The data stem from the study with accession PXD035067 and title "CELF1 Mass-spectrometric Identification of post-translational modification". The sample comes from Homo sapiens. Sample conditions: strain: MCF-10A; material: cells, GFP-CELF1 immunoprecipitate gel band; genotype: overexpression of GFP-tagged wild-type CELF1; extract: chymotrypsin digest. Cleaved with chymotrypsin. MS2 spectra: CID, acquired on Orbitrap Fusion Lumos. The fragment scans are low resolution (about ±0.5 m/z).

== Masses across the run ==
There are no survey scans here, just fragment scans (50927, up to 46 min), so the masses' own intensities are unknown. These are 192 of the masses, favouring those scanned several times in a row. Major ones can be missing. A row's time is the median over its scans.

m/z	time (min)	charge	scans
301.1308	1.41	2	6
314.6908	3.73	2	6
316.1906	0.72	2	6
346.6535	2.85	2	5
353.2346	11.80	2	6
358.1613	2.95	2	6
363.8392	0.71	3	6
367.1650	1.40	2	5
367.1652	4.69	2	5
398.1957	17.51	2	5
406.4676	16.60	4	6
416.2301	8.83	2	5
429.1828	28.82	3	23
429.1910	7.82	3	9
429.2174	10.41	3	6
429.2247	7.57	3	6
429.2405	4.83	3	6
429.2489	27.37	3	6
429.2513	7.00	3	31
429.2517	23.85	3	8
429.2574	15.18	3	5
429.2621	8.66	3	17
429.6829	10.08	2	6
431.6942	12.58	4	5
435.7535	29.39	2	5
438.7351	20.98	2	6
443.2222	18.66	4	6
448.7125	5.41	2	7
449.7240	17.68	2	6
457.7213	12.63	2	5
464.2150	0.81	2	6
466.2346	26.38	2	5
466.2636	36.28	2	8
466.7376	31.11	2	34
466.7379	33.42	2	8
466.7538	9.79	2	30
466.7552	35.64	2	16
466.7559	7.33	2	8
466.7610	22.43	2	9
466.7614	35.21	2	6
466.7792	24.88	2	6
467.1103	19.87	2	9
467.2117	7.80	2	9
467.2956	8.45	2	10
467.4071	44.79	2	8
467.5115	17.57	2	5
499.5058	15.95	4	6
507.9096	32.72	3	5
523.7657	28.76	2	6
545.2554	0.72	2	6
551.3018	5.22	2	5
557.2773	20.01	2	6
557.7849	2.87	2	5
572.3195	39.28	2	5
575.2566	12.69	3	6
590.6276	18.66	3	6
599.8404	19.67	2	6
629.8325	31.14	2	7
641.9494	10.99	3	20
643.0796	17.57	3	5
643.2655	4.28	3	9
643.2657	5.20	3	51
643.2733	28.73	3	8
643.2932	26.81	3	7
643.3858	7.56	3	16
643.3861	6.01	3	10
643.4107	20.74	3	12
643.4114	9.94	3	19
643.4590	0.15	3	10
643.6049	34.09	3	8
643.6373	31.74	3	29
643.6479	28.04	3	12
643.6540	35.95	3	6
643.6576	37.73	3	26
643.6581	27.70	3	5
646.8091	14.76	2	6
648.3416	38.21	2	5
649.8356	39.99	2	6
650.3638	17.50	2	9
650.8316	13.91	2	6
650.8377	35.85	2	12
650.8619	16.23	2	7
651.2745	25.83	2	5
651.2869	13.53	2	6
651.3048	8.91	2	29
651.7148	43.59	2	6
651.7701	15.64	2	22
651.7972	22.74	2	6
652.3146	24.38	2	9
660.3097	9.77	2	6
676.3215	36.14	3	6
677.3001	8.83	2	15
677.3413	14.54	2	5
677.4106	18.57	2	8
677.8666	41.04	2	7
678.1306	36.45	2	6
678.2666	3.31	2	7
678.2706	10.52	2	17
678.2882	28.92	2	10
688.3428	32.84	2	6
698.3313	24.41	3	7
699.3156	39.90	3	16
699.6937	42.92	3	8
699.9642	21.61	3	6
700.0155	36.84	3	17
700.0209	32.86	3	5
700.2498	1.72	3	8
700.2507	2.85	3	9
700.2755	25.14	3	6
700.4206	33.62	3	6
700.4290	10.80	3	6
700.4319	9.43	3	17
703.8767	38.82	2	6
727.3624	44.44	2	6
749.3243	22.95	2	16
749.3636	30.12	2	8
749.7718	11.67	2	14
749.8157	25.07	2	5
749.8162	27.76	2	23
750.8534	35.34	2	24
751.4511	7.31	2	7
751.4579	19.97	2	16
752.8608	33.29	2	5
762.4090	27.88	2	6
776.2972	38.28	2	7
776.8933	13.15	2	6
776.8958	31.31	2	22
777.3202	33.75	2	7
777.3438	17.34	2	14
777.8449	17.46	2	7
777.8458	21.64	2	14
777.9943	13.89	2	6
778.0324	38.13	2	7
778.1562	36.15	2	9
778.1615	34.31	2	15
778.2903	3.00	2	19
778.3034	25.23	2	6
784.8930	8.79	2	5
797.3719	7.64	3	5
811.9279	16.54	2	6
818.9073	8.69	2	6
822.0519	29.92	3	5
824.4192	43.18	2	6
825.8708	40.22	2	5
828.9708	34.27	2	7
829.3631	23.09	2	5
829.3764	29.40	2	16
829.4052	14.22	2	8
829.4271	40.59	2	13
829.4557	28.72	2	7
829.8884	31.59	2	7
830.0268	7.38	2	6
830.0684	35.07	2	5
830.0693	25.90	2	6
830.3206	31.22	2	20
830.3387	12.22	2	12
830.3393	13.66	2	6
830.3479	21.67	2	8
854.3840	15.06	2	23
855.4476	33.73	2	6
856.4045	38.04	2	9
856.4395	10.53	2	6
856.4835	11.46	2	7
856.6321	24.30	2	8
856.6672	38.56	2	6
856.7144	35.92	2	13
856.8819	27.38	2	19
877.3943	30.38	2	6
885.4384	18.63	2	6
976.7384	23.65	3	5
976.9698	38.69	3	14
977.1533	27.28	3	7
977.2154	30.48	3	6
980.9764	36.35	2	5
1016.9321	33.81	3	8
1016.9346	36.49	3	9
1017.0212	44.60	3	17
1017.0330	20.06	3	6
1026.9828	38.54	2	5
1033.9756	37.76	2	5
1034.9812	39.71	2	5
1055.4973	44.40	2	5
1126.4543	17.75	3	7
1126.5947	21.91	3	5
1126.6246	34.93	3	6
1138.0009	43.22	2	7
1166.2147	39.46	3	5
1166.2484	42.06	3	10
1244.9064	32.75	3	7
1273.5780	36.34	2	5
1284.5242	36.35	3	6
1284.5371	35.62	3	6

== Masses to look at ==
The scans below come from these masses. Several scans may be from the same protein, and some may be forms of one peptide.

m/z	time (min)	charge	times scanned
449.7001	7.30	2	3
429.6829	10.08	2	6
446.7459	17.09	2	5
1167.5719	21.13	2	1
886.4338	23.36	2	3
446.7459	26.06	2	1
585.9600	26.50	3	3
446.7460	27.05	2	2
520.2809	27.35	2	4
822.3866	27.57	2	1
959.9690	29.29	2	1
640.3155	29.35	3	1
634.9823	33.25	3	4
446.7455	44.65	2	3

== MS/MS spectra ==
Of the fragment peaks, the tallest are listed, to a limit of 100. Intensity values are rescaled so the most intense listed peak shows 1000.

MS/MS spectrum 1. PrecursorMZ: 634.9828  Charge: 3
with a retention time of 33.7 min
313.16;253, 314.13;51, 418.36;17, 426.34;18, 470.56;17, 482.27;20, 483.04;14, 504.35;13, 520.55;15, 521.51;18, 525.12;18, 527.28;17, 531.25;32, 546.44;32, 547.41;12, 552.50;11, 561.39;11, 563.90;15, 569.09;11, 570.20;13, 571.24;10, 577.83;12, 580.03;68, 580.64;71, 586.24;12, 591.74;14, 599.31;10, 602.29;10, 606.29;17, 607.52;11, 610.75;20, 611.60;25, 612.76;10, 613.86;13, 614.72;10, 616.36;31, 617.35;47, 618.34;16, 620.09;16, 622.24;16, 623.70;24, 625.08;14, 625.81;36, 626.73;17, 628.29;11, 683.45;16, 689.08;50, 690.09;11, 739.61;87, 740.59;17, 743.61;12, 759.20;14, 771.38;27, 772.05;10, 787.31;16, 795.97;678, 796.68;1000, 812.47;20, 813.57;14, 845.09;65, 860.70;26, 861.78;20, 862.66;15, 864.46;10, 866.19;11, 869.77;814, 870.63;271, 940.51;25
Ion assignments: 313.16: y2+ | 482.27: b9++ | 546.44: b10++ | 616.36: a6+ | 689.08: b12++ | 739.61: b13++ | 795.97: b14++ | 812.47: y6+ | 813.57: y6+ isotope | 869.77: b15++ | 940.51: y7+
Match: KSAMPEGYVQERTIFF (prob. 0.99)
Source protein: Green fluorescent protein (GFP, P42212, Aequorea victoria)

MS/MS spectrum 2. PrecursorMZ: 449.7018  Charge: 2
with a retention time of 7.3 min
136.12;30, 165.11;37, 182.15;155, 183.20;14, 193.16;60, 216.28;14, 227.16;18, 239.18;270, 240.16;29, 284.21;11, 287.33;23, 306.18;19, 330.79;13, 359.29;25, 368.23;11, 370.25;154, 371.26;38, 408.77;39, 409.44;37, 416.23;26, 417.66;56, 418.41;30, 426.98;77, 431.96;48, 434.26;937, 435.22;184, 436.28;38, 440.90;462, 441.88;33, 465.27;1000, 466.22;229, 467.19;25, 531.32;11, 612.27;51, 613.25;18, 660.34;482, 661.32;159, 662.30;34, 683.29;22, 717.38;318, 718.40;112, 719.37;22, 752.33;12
Ion assignments: 136.12: immonium Y | 165.11: y1-NH3+ | 182.15: y1+ | 239.18: y2+ | 287.33: b3+ | 368.23: y3+ | 416.23: b4-H2O+ | 434.26: b4+ | 435.22: b4+ isotope | 440.90: p-H2O++ | 465.27: y4+ | 466.22: y4+ isotope | 531.32: b5+ | 612.27: y5+ | 613.25: y5+ isotope | 660.34: b6+ | 661.32: b6+ isotope | 683.29: y6+ | 717.38: b7+ | 718.40: b7+ isotope | 752.33: y7-H2O+
Match: KSAM(ox)PEGY (prob. 0.99)
Source protein: Green fluorescent protein (GFP, P42212, Aequorea victoria)

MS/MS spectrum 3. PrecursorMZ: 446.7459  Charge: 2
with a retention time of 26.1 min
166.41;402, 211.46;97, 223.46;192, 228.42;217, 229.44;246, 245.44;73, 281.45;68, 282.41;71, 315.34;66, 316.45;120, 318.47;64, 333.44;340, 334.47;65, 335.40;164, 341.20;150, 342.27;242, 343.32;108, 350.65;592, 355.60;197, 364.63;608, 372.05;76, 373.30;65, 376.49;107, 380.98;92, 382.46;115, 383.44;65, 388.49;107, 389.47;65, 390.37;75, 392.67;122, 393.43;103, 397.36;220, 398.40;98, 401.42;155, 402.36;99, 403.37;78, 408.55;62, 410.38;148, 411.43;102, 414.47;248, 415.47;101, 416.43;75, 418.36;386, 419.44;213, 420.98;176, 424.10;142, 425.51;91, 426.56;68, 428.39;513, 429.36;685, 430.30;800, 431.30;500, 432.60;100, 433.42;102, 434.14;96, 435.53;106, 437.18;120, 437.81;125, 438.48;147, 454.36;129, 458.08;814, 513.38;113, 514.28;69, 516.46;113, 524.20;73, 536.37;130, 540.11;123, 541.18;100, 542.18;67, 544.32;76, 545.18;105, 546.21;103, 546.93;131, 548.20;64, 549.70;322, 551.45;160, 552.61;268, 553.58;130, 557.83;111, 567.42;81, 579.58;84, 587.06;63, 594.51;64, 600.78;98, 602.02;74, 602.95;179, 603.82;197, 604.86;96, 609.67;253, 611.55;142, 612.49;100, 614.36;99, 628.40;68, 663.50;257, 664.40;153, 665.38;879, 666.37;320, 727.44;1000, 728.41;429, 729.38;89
Ion assignments: 166.41: y1+ | 228.42: b2+ | 333.44: y5++ | 364.63: b6++ | 437.81: p-H2O++ | 513.38: b4+ | 536.37: y4+ | 614.36: b5+ | 665.38: y5+ | 666.37: y5+ isotope | 727.44: b6+ | 728.41: b6+ isotope
Match: VQERTIF (prob. 0.99)
Source protein: Green fluorescent protein (GFP, P42212, Aequorea victoria)

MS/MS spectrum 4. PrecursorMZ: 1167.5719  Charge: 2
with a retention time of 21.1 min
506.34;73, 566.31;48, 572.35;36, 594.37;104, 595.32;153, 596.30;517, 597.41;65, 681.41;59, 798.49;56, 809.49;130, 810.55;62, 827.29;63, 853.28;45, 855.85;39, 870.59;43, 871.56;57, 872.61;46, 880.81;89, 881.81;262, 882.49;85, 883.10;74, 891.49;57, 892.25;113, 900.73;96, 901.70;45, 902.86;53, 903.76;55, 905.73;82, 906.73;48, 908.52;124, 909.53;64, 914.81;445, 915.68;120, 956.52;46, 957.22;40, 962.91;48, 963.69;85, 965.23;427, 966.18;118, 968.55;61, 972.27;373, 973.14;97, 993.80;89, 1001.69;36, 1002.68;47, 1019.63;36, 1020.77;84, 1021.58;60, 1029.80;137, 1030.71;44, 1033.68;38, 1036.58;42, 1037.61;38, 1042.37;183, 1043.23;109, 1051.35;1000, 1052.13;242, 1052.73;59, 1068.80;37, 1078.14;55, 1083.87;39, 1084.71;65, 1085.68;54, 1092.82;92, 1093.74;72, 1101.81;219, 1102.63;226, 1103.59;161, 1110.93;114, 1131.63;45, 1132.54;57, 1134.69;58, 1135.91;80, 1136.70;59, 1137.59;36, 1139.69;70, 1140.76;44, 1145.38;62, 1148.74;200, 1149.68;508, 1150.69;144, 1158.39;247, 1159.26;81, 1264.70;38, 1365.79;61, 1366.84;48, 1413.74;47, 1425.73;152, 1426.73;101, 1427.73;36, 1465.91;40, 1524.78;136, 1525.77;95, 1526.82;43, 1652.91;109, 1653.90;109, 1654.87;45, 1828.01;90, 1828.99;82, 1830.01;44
Ion assignments: 506.34: b4+ | 681.41: y6+ | 809.49: y7+ | 810.55: y7+ isotope | 900.73: b15++ | 905.73: y16-H2O++ | 908.52: y8+ | 909.53: y8+ isotope | 914.81: y16++ | 965.23: b16++ | 968.55: b8+ | 972.27: y17++ | 993.80: b17++ | 1019.63: y9-H2O+ | 1029.80: y18++ | 1051.35: b18++ or b9-H2O+ | 1101.81: b19++ | 1158.39: p-H2O++ | 1264.70: y11+ | 1365.79: y12+ | 1366.84: y12+ isotope | 1425.73: b12+ | 1426.73: b12+ isotope | 1524.78: b13+ | 1525.77: b13+ isotope | 1652.91: b14+ | 1653.90: b14+ isotope | 1828.01: y16+ | 1828.99: y16+ isotope
Match: FKDDGNYKTRAEVKFEGDTL as its M+1 isotope (prob. 0.99)
Source protein: Green fluorescent protein (GFP, P42212, Aequorea victoria)

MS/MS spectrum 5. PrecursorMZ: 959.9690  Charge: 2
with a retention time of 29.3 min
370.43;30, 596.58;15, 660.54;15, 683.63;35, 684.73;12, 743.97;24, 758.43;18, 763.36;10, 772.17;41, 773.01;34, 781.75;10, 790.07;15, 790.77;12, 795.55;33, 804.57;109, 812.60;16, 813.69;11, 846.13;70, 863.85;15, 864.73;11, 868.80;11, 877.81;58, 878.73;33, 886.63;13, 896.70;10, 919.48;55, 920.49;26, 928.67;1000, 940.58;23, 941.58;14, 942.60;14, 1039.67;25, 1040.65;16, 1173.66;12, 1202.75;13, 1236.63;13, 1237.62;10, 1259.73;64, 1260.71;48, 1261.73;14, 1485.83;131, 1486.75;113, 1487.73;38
Ion assignments: 683.63: y5+ | 684.73: y5+ isotope | 795.55: y6-NH3+ | 940.58: y7+ | 941.58: y7+ isotope | 1039.67: y8+ | 1040.65: y8+ isotope | 1236.63: b11+ | 1237.62: b11+ isotope | 1259.73: y10+ | 1260.71: y10+ isotope | 1485.83: y12+ | 1486.75: y12+ isotope
Match: KSAM(ox)PEGYVQERTIFF (prob. 0.99)
Source protein: Green fluorescent protein (GFP, P42212, Aequorea victoria)

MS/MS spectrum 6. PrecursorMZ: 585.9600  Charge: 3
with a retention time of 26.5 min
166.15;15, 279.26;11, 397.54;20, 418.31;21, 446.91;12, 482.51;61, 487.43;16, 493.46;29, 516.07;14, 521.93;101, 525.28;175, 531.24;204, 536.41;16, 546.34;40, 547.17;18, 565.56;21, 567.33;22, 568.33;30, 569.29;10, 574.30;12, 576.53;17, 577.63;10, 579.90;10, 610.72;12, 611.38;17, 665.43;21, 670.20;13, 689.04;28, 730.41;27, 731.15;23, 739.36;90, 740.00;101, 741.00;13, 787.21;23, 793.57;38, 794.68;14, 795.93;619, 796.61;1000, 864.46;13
Against scan 1, this peptide measures about 147.07 Da lighter. Shared peaks include scan 1's b9++, b10++, b12++, b13++ and b14++. Moved by the same mass: that scan's y6+ to 665.43 (y5+ here), y7+ to 793.57 (y6+ here).
Ion assignments: 397.54: y6++ | 418.31: b4+ | 482.51: b9++ | 493.46: b13+++ | 525.28: b14-H2O+++ | 531.24: b14+++ | 546.34: b10++ | 665.43: y5+ | 689.04: b12++ | 730.41: b13-H2O++ | 739.36: b13++ | 787.21: b14-H2O++ | 793.57: y6+ | 794.68: y6+ isotope | 795.93: b14++
Match: KSAMPEGYVQERTIF (prob. 0.99)
Source protein: Green fluorescent protein (GFP, P42212, Aequorea victoria)

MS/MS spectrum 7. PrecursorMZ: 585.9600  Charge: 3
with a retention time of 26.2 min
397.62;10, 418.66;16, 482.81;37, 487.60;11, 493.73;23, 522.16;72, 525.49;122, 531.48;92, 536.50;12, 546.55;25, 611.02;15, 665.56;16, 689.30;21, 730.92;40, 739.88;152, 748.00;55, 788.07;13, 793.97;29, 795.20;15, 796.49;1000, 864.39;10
The same precursor as scan 6 and at about the same time. The peaks in common include that scan's b10++, b12++ and b13+++.
Ion assignments: 493.73: b13+++ | 546.55: b10++ | 689.30: b12++
Match: KSAMPEGYVQERTIF (prob. 0.90)
Source protein: Green fluorescent protein (GFP, P42212, Aequorea victoria)

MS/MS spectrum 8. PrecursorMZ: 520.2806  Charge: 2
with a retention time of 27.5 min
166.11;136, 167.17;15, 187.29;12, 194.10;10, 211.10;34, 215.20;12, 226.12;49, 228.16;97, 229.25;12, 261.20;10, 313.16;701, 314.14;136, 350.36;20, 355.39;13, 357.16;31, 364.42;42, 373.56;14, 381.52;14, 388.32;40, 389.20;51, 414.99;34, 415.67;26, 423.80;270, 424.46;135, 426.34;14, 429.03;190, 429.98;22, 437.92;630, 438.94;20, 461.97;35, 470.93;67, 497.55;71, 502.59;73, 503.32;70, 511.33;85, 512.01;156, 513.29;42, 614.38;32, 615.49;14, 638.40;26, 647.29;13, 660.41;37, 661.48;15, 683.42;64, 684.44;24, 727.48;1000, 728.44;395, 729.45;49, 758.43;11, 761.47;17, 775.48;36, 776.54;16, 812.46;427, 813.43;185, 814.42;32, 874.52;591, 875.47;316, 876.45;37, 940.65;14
Against scan 3, the neutral mass is about 147.07 Da heavier. The peaks in common include that scan's b2+, b4+, b5+, b6+ and y1+. Shifted by that mass, divided by the ion's charge: scan 3's b6++ to 437.92 (b7++ here), y4+ to 683.42 (y5+ here), y5+ to 812.46 (y6+ here).
Ion assignments: 166.11: y1+ | 211.10: b2-NH3+ | 228.16: b2+ | 313.16: y2+ | 357.16: b3+ | 437.92: b7++ | 470.93: y7++ | 511.33: p-H2O++ | 513.29: b4+ | 614.38: b5+ | 615.49: b5+ isotope | 683.42: y5+ | 684.44: y5+ isotope | 727.48: b6+ | 728.44: b6+ isotope | 812.46: y6+ | 813.43: y6+ isotope | 874.52: b7+ | 875.47: b7+ isotope
Match: VQERTIFF (prob. 0.99)
Source protein: Green fluorescent protein (GFP, P42212, Aequorea victoria)

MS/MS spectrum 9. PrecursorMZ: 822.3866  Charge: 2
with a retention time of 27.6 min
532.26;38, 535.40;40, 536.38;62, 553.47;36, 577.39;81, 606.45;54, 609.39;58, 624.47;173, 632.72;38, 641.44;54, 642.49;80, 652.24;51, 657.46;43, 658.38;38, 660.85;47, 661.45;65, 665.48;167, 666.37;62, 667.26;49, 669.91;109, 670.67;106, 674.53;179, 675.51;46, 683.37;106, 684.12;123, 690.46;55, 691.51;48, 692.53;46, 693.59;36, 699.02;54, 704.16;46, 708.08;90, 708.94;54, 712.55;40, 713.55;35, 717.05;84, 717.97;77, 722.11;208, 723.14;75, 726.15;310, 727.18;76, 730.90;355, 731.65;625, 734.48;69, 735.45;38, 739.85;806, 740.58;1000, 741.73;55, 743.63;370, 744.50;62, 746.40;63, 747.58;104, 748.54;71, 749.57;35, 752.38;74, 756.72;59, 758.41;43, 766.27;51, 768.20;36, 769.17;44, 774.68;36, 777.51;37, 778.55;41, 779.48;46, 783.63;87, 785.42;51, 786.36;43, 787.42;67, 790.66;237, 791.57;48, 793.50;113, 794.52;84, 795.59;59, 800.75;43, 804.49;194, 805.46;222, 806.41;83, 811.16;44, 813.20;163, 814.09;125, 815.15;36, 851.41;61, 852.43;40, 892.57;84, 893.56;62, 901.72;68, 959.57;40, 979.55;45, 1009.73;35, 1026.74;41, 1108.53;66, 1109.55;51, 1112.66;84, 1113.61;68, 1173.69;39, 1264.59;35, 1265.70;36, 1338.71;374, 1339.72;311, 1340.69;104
Compared with scan 6, the neutral mass is about 112.10 Da lighter. Recurring here: that scan's y5+ and y6+. Moved by the same mass, divided by the ion's charge: that scan's b13++ to 683.37 (b12++ here), b14++ to 739.85 (b13++ here).
Ion assignments: 532.26: b5+ | 536.38: y4+ | 665.48: y5+ | 666.37: y5+ isotope | 669.91: y11++ | 683.37: b12++ | 739.85: b13++ | 743.63: y12++ | 752.38: b7+ | 793.50: y6+ | 851.41: b8+ | 852.43: b8+ isotope | 892.57: y7+ | 979.55: b9+ | 1108.53: b10+ | 1109.55: b10+ isotope | 1112.66: y9+ | 1113.61: y9+ isotope | 1264.59: b11+ | 1338.71: y11+ | 1339.72: y11+ isotope
Match: SAM(ox)PEGYVQERTIF (prob. 0.99)
Source protein: Green fluorescent protein (GFP, P42212, Aequorea victoria)

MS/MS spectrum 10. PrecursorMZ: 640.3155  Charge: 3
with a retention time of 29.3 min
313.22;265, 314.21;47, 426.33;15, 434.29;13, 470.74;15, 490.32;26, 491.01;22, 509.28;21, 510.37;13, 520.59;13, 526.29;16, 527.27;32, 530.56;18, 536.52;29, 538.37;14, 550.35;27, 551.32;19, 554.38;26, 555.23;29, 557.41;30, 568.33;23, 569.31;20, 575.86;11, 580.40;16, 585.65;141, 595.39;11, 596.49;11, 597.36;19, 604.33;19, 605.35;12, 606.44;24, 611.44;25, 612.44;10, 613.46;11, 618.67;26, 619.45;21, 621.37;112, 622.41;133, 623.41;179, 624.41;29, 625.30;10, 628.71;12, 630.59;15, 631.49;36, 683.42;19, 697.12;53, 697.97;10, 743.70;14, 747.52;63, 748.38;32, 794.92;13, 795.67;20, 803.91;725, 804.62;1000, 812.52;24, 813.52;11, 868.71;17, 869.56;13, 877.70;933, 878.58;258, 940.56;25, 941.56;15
Relative to scan 1, this peptide measures about 16.00 Da heavier. Recurring here: that scan's y2+, y6+ and y7+. Shifted by that mass, divided by the ion's charge: scan 1's b9++ to 490.32, b10++ to 554.38, b12++ to 697.12, b13++ to 747.52, b14++ to 803.91.
Ion assignments: 313.22: y2+ | 490.32: b9++ | 509.28: y4-H2O+ | 527.27: y4+ | 554.38: b10++ | 585.65: b15+++ | 621.37: y10-H2O++ | 697.12: b12++ | 747.52: b13++ | 803.91: b14++ | 812.52: y6+ | 813.52: y6+ isotope | 877.70: b15++ | 940.56: y7+ | 941.56: y7+ isotope
Match: KSAM(ox)PEGYVQERTIFF (prob. 0.99)
Source protein: Green fluorescent protein (GFP, P42212, Aequorea victoria)

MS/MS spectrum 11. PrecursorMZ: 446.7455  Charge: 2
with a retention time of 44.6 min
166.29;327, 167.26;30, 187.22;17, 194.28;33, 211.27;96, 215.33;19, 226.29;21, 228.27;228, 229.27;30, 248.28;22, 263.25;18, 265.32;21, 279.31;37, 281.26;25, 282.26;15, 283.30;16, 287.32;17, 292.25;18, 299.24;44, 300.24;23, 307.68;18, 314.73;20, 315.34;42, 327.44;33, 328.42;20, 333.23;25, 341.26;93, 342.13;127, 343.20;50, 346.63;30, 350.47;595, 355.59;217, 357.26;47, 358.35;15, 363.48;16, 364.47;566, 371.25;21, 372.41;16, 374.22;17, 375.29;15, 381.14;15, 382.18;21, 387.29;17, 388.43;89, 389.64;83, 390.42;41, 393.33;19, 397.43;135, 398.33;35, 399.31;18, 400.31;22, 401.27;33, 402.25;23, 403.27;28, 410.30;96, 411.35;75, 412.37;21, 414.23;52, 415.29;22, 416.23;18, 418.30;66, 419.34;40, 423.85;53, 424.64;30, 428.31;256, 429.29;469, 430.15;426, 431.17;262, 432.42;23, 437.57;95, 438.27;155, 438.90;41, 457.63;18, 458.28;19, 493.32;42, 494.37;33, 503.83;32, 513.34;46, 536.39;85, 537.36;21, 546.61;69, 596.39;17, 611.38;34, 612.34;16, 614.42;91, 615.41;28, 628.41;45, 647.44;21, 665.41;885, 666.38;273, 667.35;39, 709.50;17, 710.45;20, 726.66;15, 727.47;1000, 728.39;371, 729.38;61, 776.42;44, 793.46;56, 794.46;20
The same precursor as scan 3, but 19 min later. Recurring here: that scan's b2+, b4+, b5+, b6+, b6++, y1+, y4+ and y5+.
Ion assignments: 166.29: y1+ | 211.27: b2-NH3+ | 228.27: b2+ | 279.31: y2+ | 357.26: b3+ | 358.35: b3+ isotope | 364.47: b6++ | 388.43: y6-H2O++ | 397.43: y6++ | 513.34: b4+ | 536.39: y4+ | 537.36: y4+ isotope | 614.42: b5+ | 615.41: b5+ isotope | 647.44: y5-H2O+ | 665.41: y5+ | 666.38: y5+ isotope | 710.45: b6-NH3+ | 727.47: b6+ | 728.39: b6+ isotope | 776.42: y6-NH3+ | 793.46: y6+ | 794.46: y6+ isotope
Match: VQERTIF (prob. 0.90)
Source protein: Green fluorescent protein (GFP, P42212, Aequorea victoria)

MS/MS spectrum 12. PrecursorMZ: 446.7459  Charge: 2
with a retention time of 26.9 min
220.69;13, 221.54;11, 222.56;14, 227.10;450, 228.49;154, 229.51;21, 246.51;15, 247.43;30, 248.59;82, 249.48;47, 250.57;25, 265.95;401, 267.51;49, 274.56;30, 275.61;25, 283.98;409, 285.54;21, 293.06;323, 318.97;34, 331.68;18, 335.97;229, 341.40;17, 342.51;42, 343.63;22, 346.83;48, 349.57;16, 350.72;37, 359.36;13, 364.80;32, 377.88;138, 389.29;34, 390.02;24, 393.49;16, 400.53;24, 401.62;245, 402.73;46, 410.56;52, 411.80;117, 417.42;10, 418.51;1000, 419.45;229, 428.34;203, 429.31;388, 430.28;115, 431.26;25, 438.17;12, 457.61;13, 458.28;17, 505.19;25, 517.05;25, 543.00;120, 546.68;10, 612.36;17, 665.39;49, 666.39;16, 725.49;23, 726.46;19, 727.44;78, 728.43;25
Ion assignments: none made
Match: no confident match

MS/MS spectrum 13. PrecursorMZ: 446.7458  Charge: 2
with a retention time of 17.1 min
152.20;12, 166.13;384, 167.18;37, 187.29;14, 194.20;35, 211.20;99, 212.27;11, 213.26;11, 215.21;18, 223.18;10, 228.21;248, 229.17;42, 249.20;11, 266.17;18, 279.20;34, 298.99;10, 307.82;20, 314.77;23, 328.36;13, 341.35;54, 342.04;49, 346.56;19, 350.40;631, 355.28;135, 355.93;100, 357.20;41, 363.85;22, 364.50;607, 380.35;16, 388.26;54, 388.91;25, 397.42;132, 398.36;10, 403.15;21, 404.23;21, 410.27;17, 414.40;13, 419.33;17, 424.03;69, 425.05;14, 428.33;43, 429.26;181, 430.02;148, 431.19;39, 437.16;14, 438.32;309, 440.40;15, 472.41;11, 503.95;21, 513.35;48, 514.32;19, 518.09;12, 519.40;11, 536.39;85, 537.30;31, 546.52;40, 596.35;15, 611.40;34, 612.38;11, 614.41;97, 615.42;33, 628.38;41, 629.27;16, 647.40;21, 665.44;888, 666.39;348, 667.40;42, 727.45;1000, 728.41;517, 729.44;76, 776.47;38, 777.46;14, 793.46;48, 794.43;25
The same precursor as scan 3, but 9 min earlier. Recurring here: that scan's b2+, b4+, b5+, b6+, b6++, y1+, y4+ and y5+.
Ion assignments: 166.13: y1+ | 211.20: b2-NH3+ | 228.21: b2+ | 279.20: y2+ | 355.28: b6-H2O++ | 357.20: b3+ | 364.50: b6++ | 397.42: y6++ | 513.35: b4+ | 514.32: b4+ isotope | 536.39: y4+ | 537.30: y4+ isotope | 614.41: b5+ | 615.42: b5+ isotope | 647.40: y5-H2O+ | 665.44: y5+ | 666.39: y5+ isotope | 727.45: b6+ | 728.41: b6+ isotope | 776.47: y6-NH3+ | 777.46: y6-NH3+ isotope | 793.46: y6+ | 794.43: y6+ isotope
Match: VQERTIF (prob. 0.95)
Source protein: Green fluorescent protein (GFP, P42212, Aequorea victoria)

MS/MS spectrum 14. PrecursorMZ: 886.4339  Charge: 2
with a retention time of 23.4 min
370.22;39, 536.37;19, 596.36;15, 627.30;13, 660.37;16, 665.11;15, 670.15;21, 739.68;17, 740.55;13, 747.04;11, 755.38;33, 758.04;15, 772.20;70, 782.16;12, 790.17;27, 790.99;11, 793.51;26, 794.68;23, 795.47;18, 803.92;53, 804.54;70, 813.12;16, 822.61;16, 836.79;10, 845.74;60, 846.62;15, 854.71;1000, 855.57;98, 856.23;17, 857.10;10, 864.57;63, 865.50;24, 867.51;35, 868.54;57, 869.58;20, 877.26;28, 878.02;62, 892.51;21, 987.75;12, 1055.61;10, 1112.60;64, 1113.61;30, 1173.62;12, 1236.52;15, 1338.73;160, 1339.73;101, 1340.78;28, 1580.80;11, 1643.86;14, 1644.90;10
Relative to scan 9, the neutral mass is about 128.09 Da heavier. The peaks in common include that scan's y4+, y6+, y7+, y9+, y11+ and y11++. Moved by the same mass, divided by the ion's charge: scan 9's b13++ to 803.92 (b14++ here).
Ion assignments: 536.37: y4+ | 670.15: y11++ | 793.51: y6+ | 803.92: b14++ | 892.51: y7+ | 1112.60: y9+ | 1113.61: y9+ isotope | 1338.73: y11+ | 1339.73: y11+ isotope
Match: KSAM(ox)PEGYVQERTIF (prob. 0.99)
Source protein: Green fluorescent protein (GFP, P42212, Aequorea victoria)

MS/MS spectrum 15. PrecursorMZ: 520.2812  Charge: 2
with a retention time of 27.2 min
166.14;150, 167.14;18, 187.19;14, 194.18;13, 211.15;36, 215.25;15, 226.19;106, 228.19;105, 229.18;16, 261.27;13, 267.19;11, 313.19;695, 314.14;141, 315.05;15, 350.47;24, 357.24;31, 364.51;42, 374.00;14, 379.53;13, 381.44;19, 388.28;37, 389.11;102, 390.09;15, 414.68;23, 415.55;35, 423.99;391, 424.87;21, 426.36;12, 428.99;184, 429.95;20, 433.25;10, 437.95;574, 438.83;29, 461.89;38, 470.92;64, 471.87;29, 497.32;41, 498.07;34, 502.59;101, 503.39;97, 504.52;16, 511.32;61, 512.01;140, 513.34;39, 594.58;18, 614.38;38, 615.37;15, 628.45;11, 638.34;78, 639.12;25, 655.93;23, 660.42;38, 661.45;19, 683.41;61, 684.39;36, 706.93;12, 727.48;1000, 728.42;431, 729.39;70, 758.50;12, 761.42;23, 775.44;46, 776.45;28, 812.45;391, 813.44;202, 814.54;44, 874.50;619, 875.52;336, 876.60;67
Same precursor as scan 8 and at about the same time. The peaks in common include that scan's b6+, b7+, b7++, y1+, y2+, y5+, y6+ and y7++.
Ion assignments: 166.14: y1+ | 211.15: b2-NH3+ | 228.19: b2+ | 313.19: y2+ | 357.24: b3+ | 428.99: b7-H2O++ | 437.95: b7++ | 470.92: y7++ | 511.32: p-H2O++ | 513.34: b4+ | 614.38: b5+ | 615.37: b5+ isotope | 683.41: y5+ | 727.48: b6+ | 728.42: b6+ isotope | 812.45: y6+ | 813.44: y6+ isotope | 874.50: b7+ | 875.52: b7+ isotope
Match: VQERTIFF (prob. 0.99)
Source protein: Green fluorescent protein (GFP, P42212, Aequorea victoria)

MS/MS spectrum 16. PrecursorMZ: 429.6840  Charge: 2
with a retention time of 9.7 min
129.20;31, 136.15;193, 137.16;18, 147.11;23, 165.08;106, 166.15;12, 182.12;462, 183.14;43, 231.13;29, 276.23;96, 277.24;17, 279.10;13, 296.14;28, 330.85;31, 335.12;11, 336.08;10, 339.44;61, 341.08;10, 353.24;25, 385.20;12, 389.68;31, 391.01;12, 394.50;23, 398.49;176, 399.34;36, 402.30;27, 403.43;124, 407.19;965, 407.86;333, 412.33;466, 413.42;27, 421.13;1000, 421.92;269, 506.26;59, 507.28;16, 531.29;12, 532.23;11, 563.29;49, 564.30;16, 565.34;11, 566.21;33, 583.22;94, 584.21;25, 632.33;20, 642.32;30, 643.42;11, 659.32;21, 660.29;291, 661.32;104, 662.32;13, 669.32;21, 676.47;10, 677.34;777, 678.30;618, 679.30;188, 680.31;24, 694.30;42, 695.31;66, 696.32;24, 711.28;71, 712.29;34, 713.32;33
Ion assignments: 136.15: immonium Y | 165.08: y1-NH3+ | 182.12: y1+ | 276.23: b2+ | 296.14: y2+ | 353.24: y3+ | 421.13: p-H2O++ | 506.26: b4+ | 507.28: b4+ isotope | 563.29: b5+ | 564.30: b5+ isotope | 566.21: y5-NH3+ | 583.22: y5+ | 584.21: y5+ isotope | 659.32: b6-H2O+ | 660.29: b6-NH3+ | 661.32: b6-NH3+ isotope | 677.34: b6+ | 694.30: y6-NH3+ | 711.28: y6+ | 712.29: y6+ isotope
Match: FKDDGNY (prob. 0.95)
Source protein: Green fluorescent protein (GFP, P42212, Aequorea victoria)

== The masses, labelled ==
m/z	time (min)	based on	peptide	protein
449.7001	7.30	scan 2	KSAM(ox)PEGY	GFP
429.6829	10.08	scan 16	FKDDGNY	GFP
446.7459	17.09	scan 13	VQERTIF	GFP
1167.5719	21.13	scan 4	FKDDGNYKTRAEVKFEGDTL as its M+1 isotope	GFP
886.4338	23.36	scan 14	KSAM(ox)PEGYVQERTIF	GFP
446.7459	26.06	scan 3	VQERTIF	GFP
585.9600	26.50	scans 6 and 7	KSAMPEGYVQERTIF	GFP
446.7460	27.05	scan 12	unknown	-
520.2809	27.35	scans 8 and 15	VQERTIFF	GFP
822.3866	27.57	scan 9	SAM(ox)PEGYVQERTIF	GFP
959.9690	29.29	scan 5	KSAM(ox)PEGYVQERTIFF	GFP
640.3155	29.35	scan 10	KSAM(ox)PEGYVQERTIFF	GFP
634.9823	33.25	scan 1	KSAMPEGYVQERTIFF	GFP
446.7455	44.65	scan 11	VQERTIF	GFP

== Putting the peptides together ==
- Scans 1, 2, 3, 4, 5, 6, 7, 8, 9, 10, 11, 13, 14, 15 and 16: 8 peptides of Green fluorescent protein (GFP, P42212, Aequorea victoria). These scans cover residues 85-119 of its 238 residues.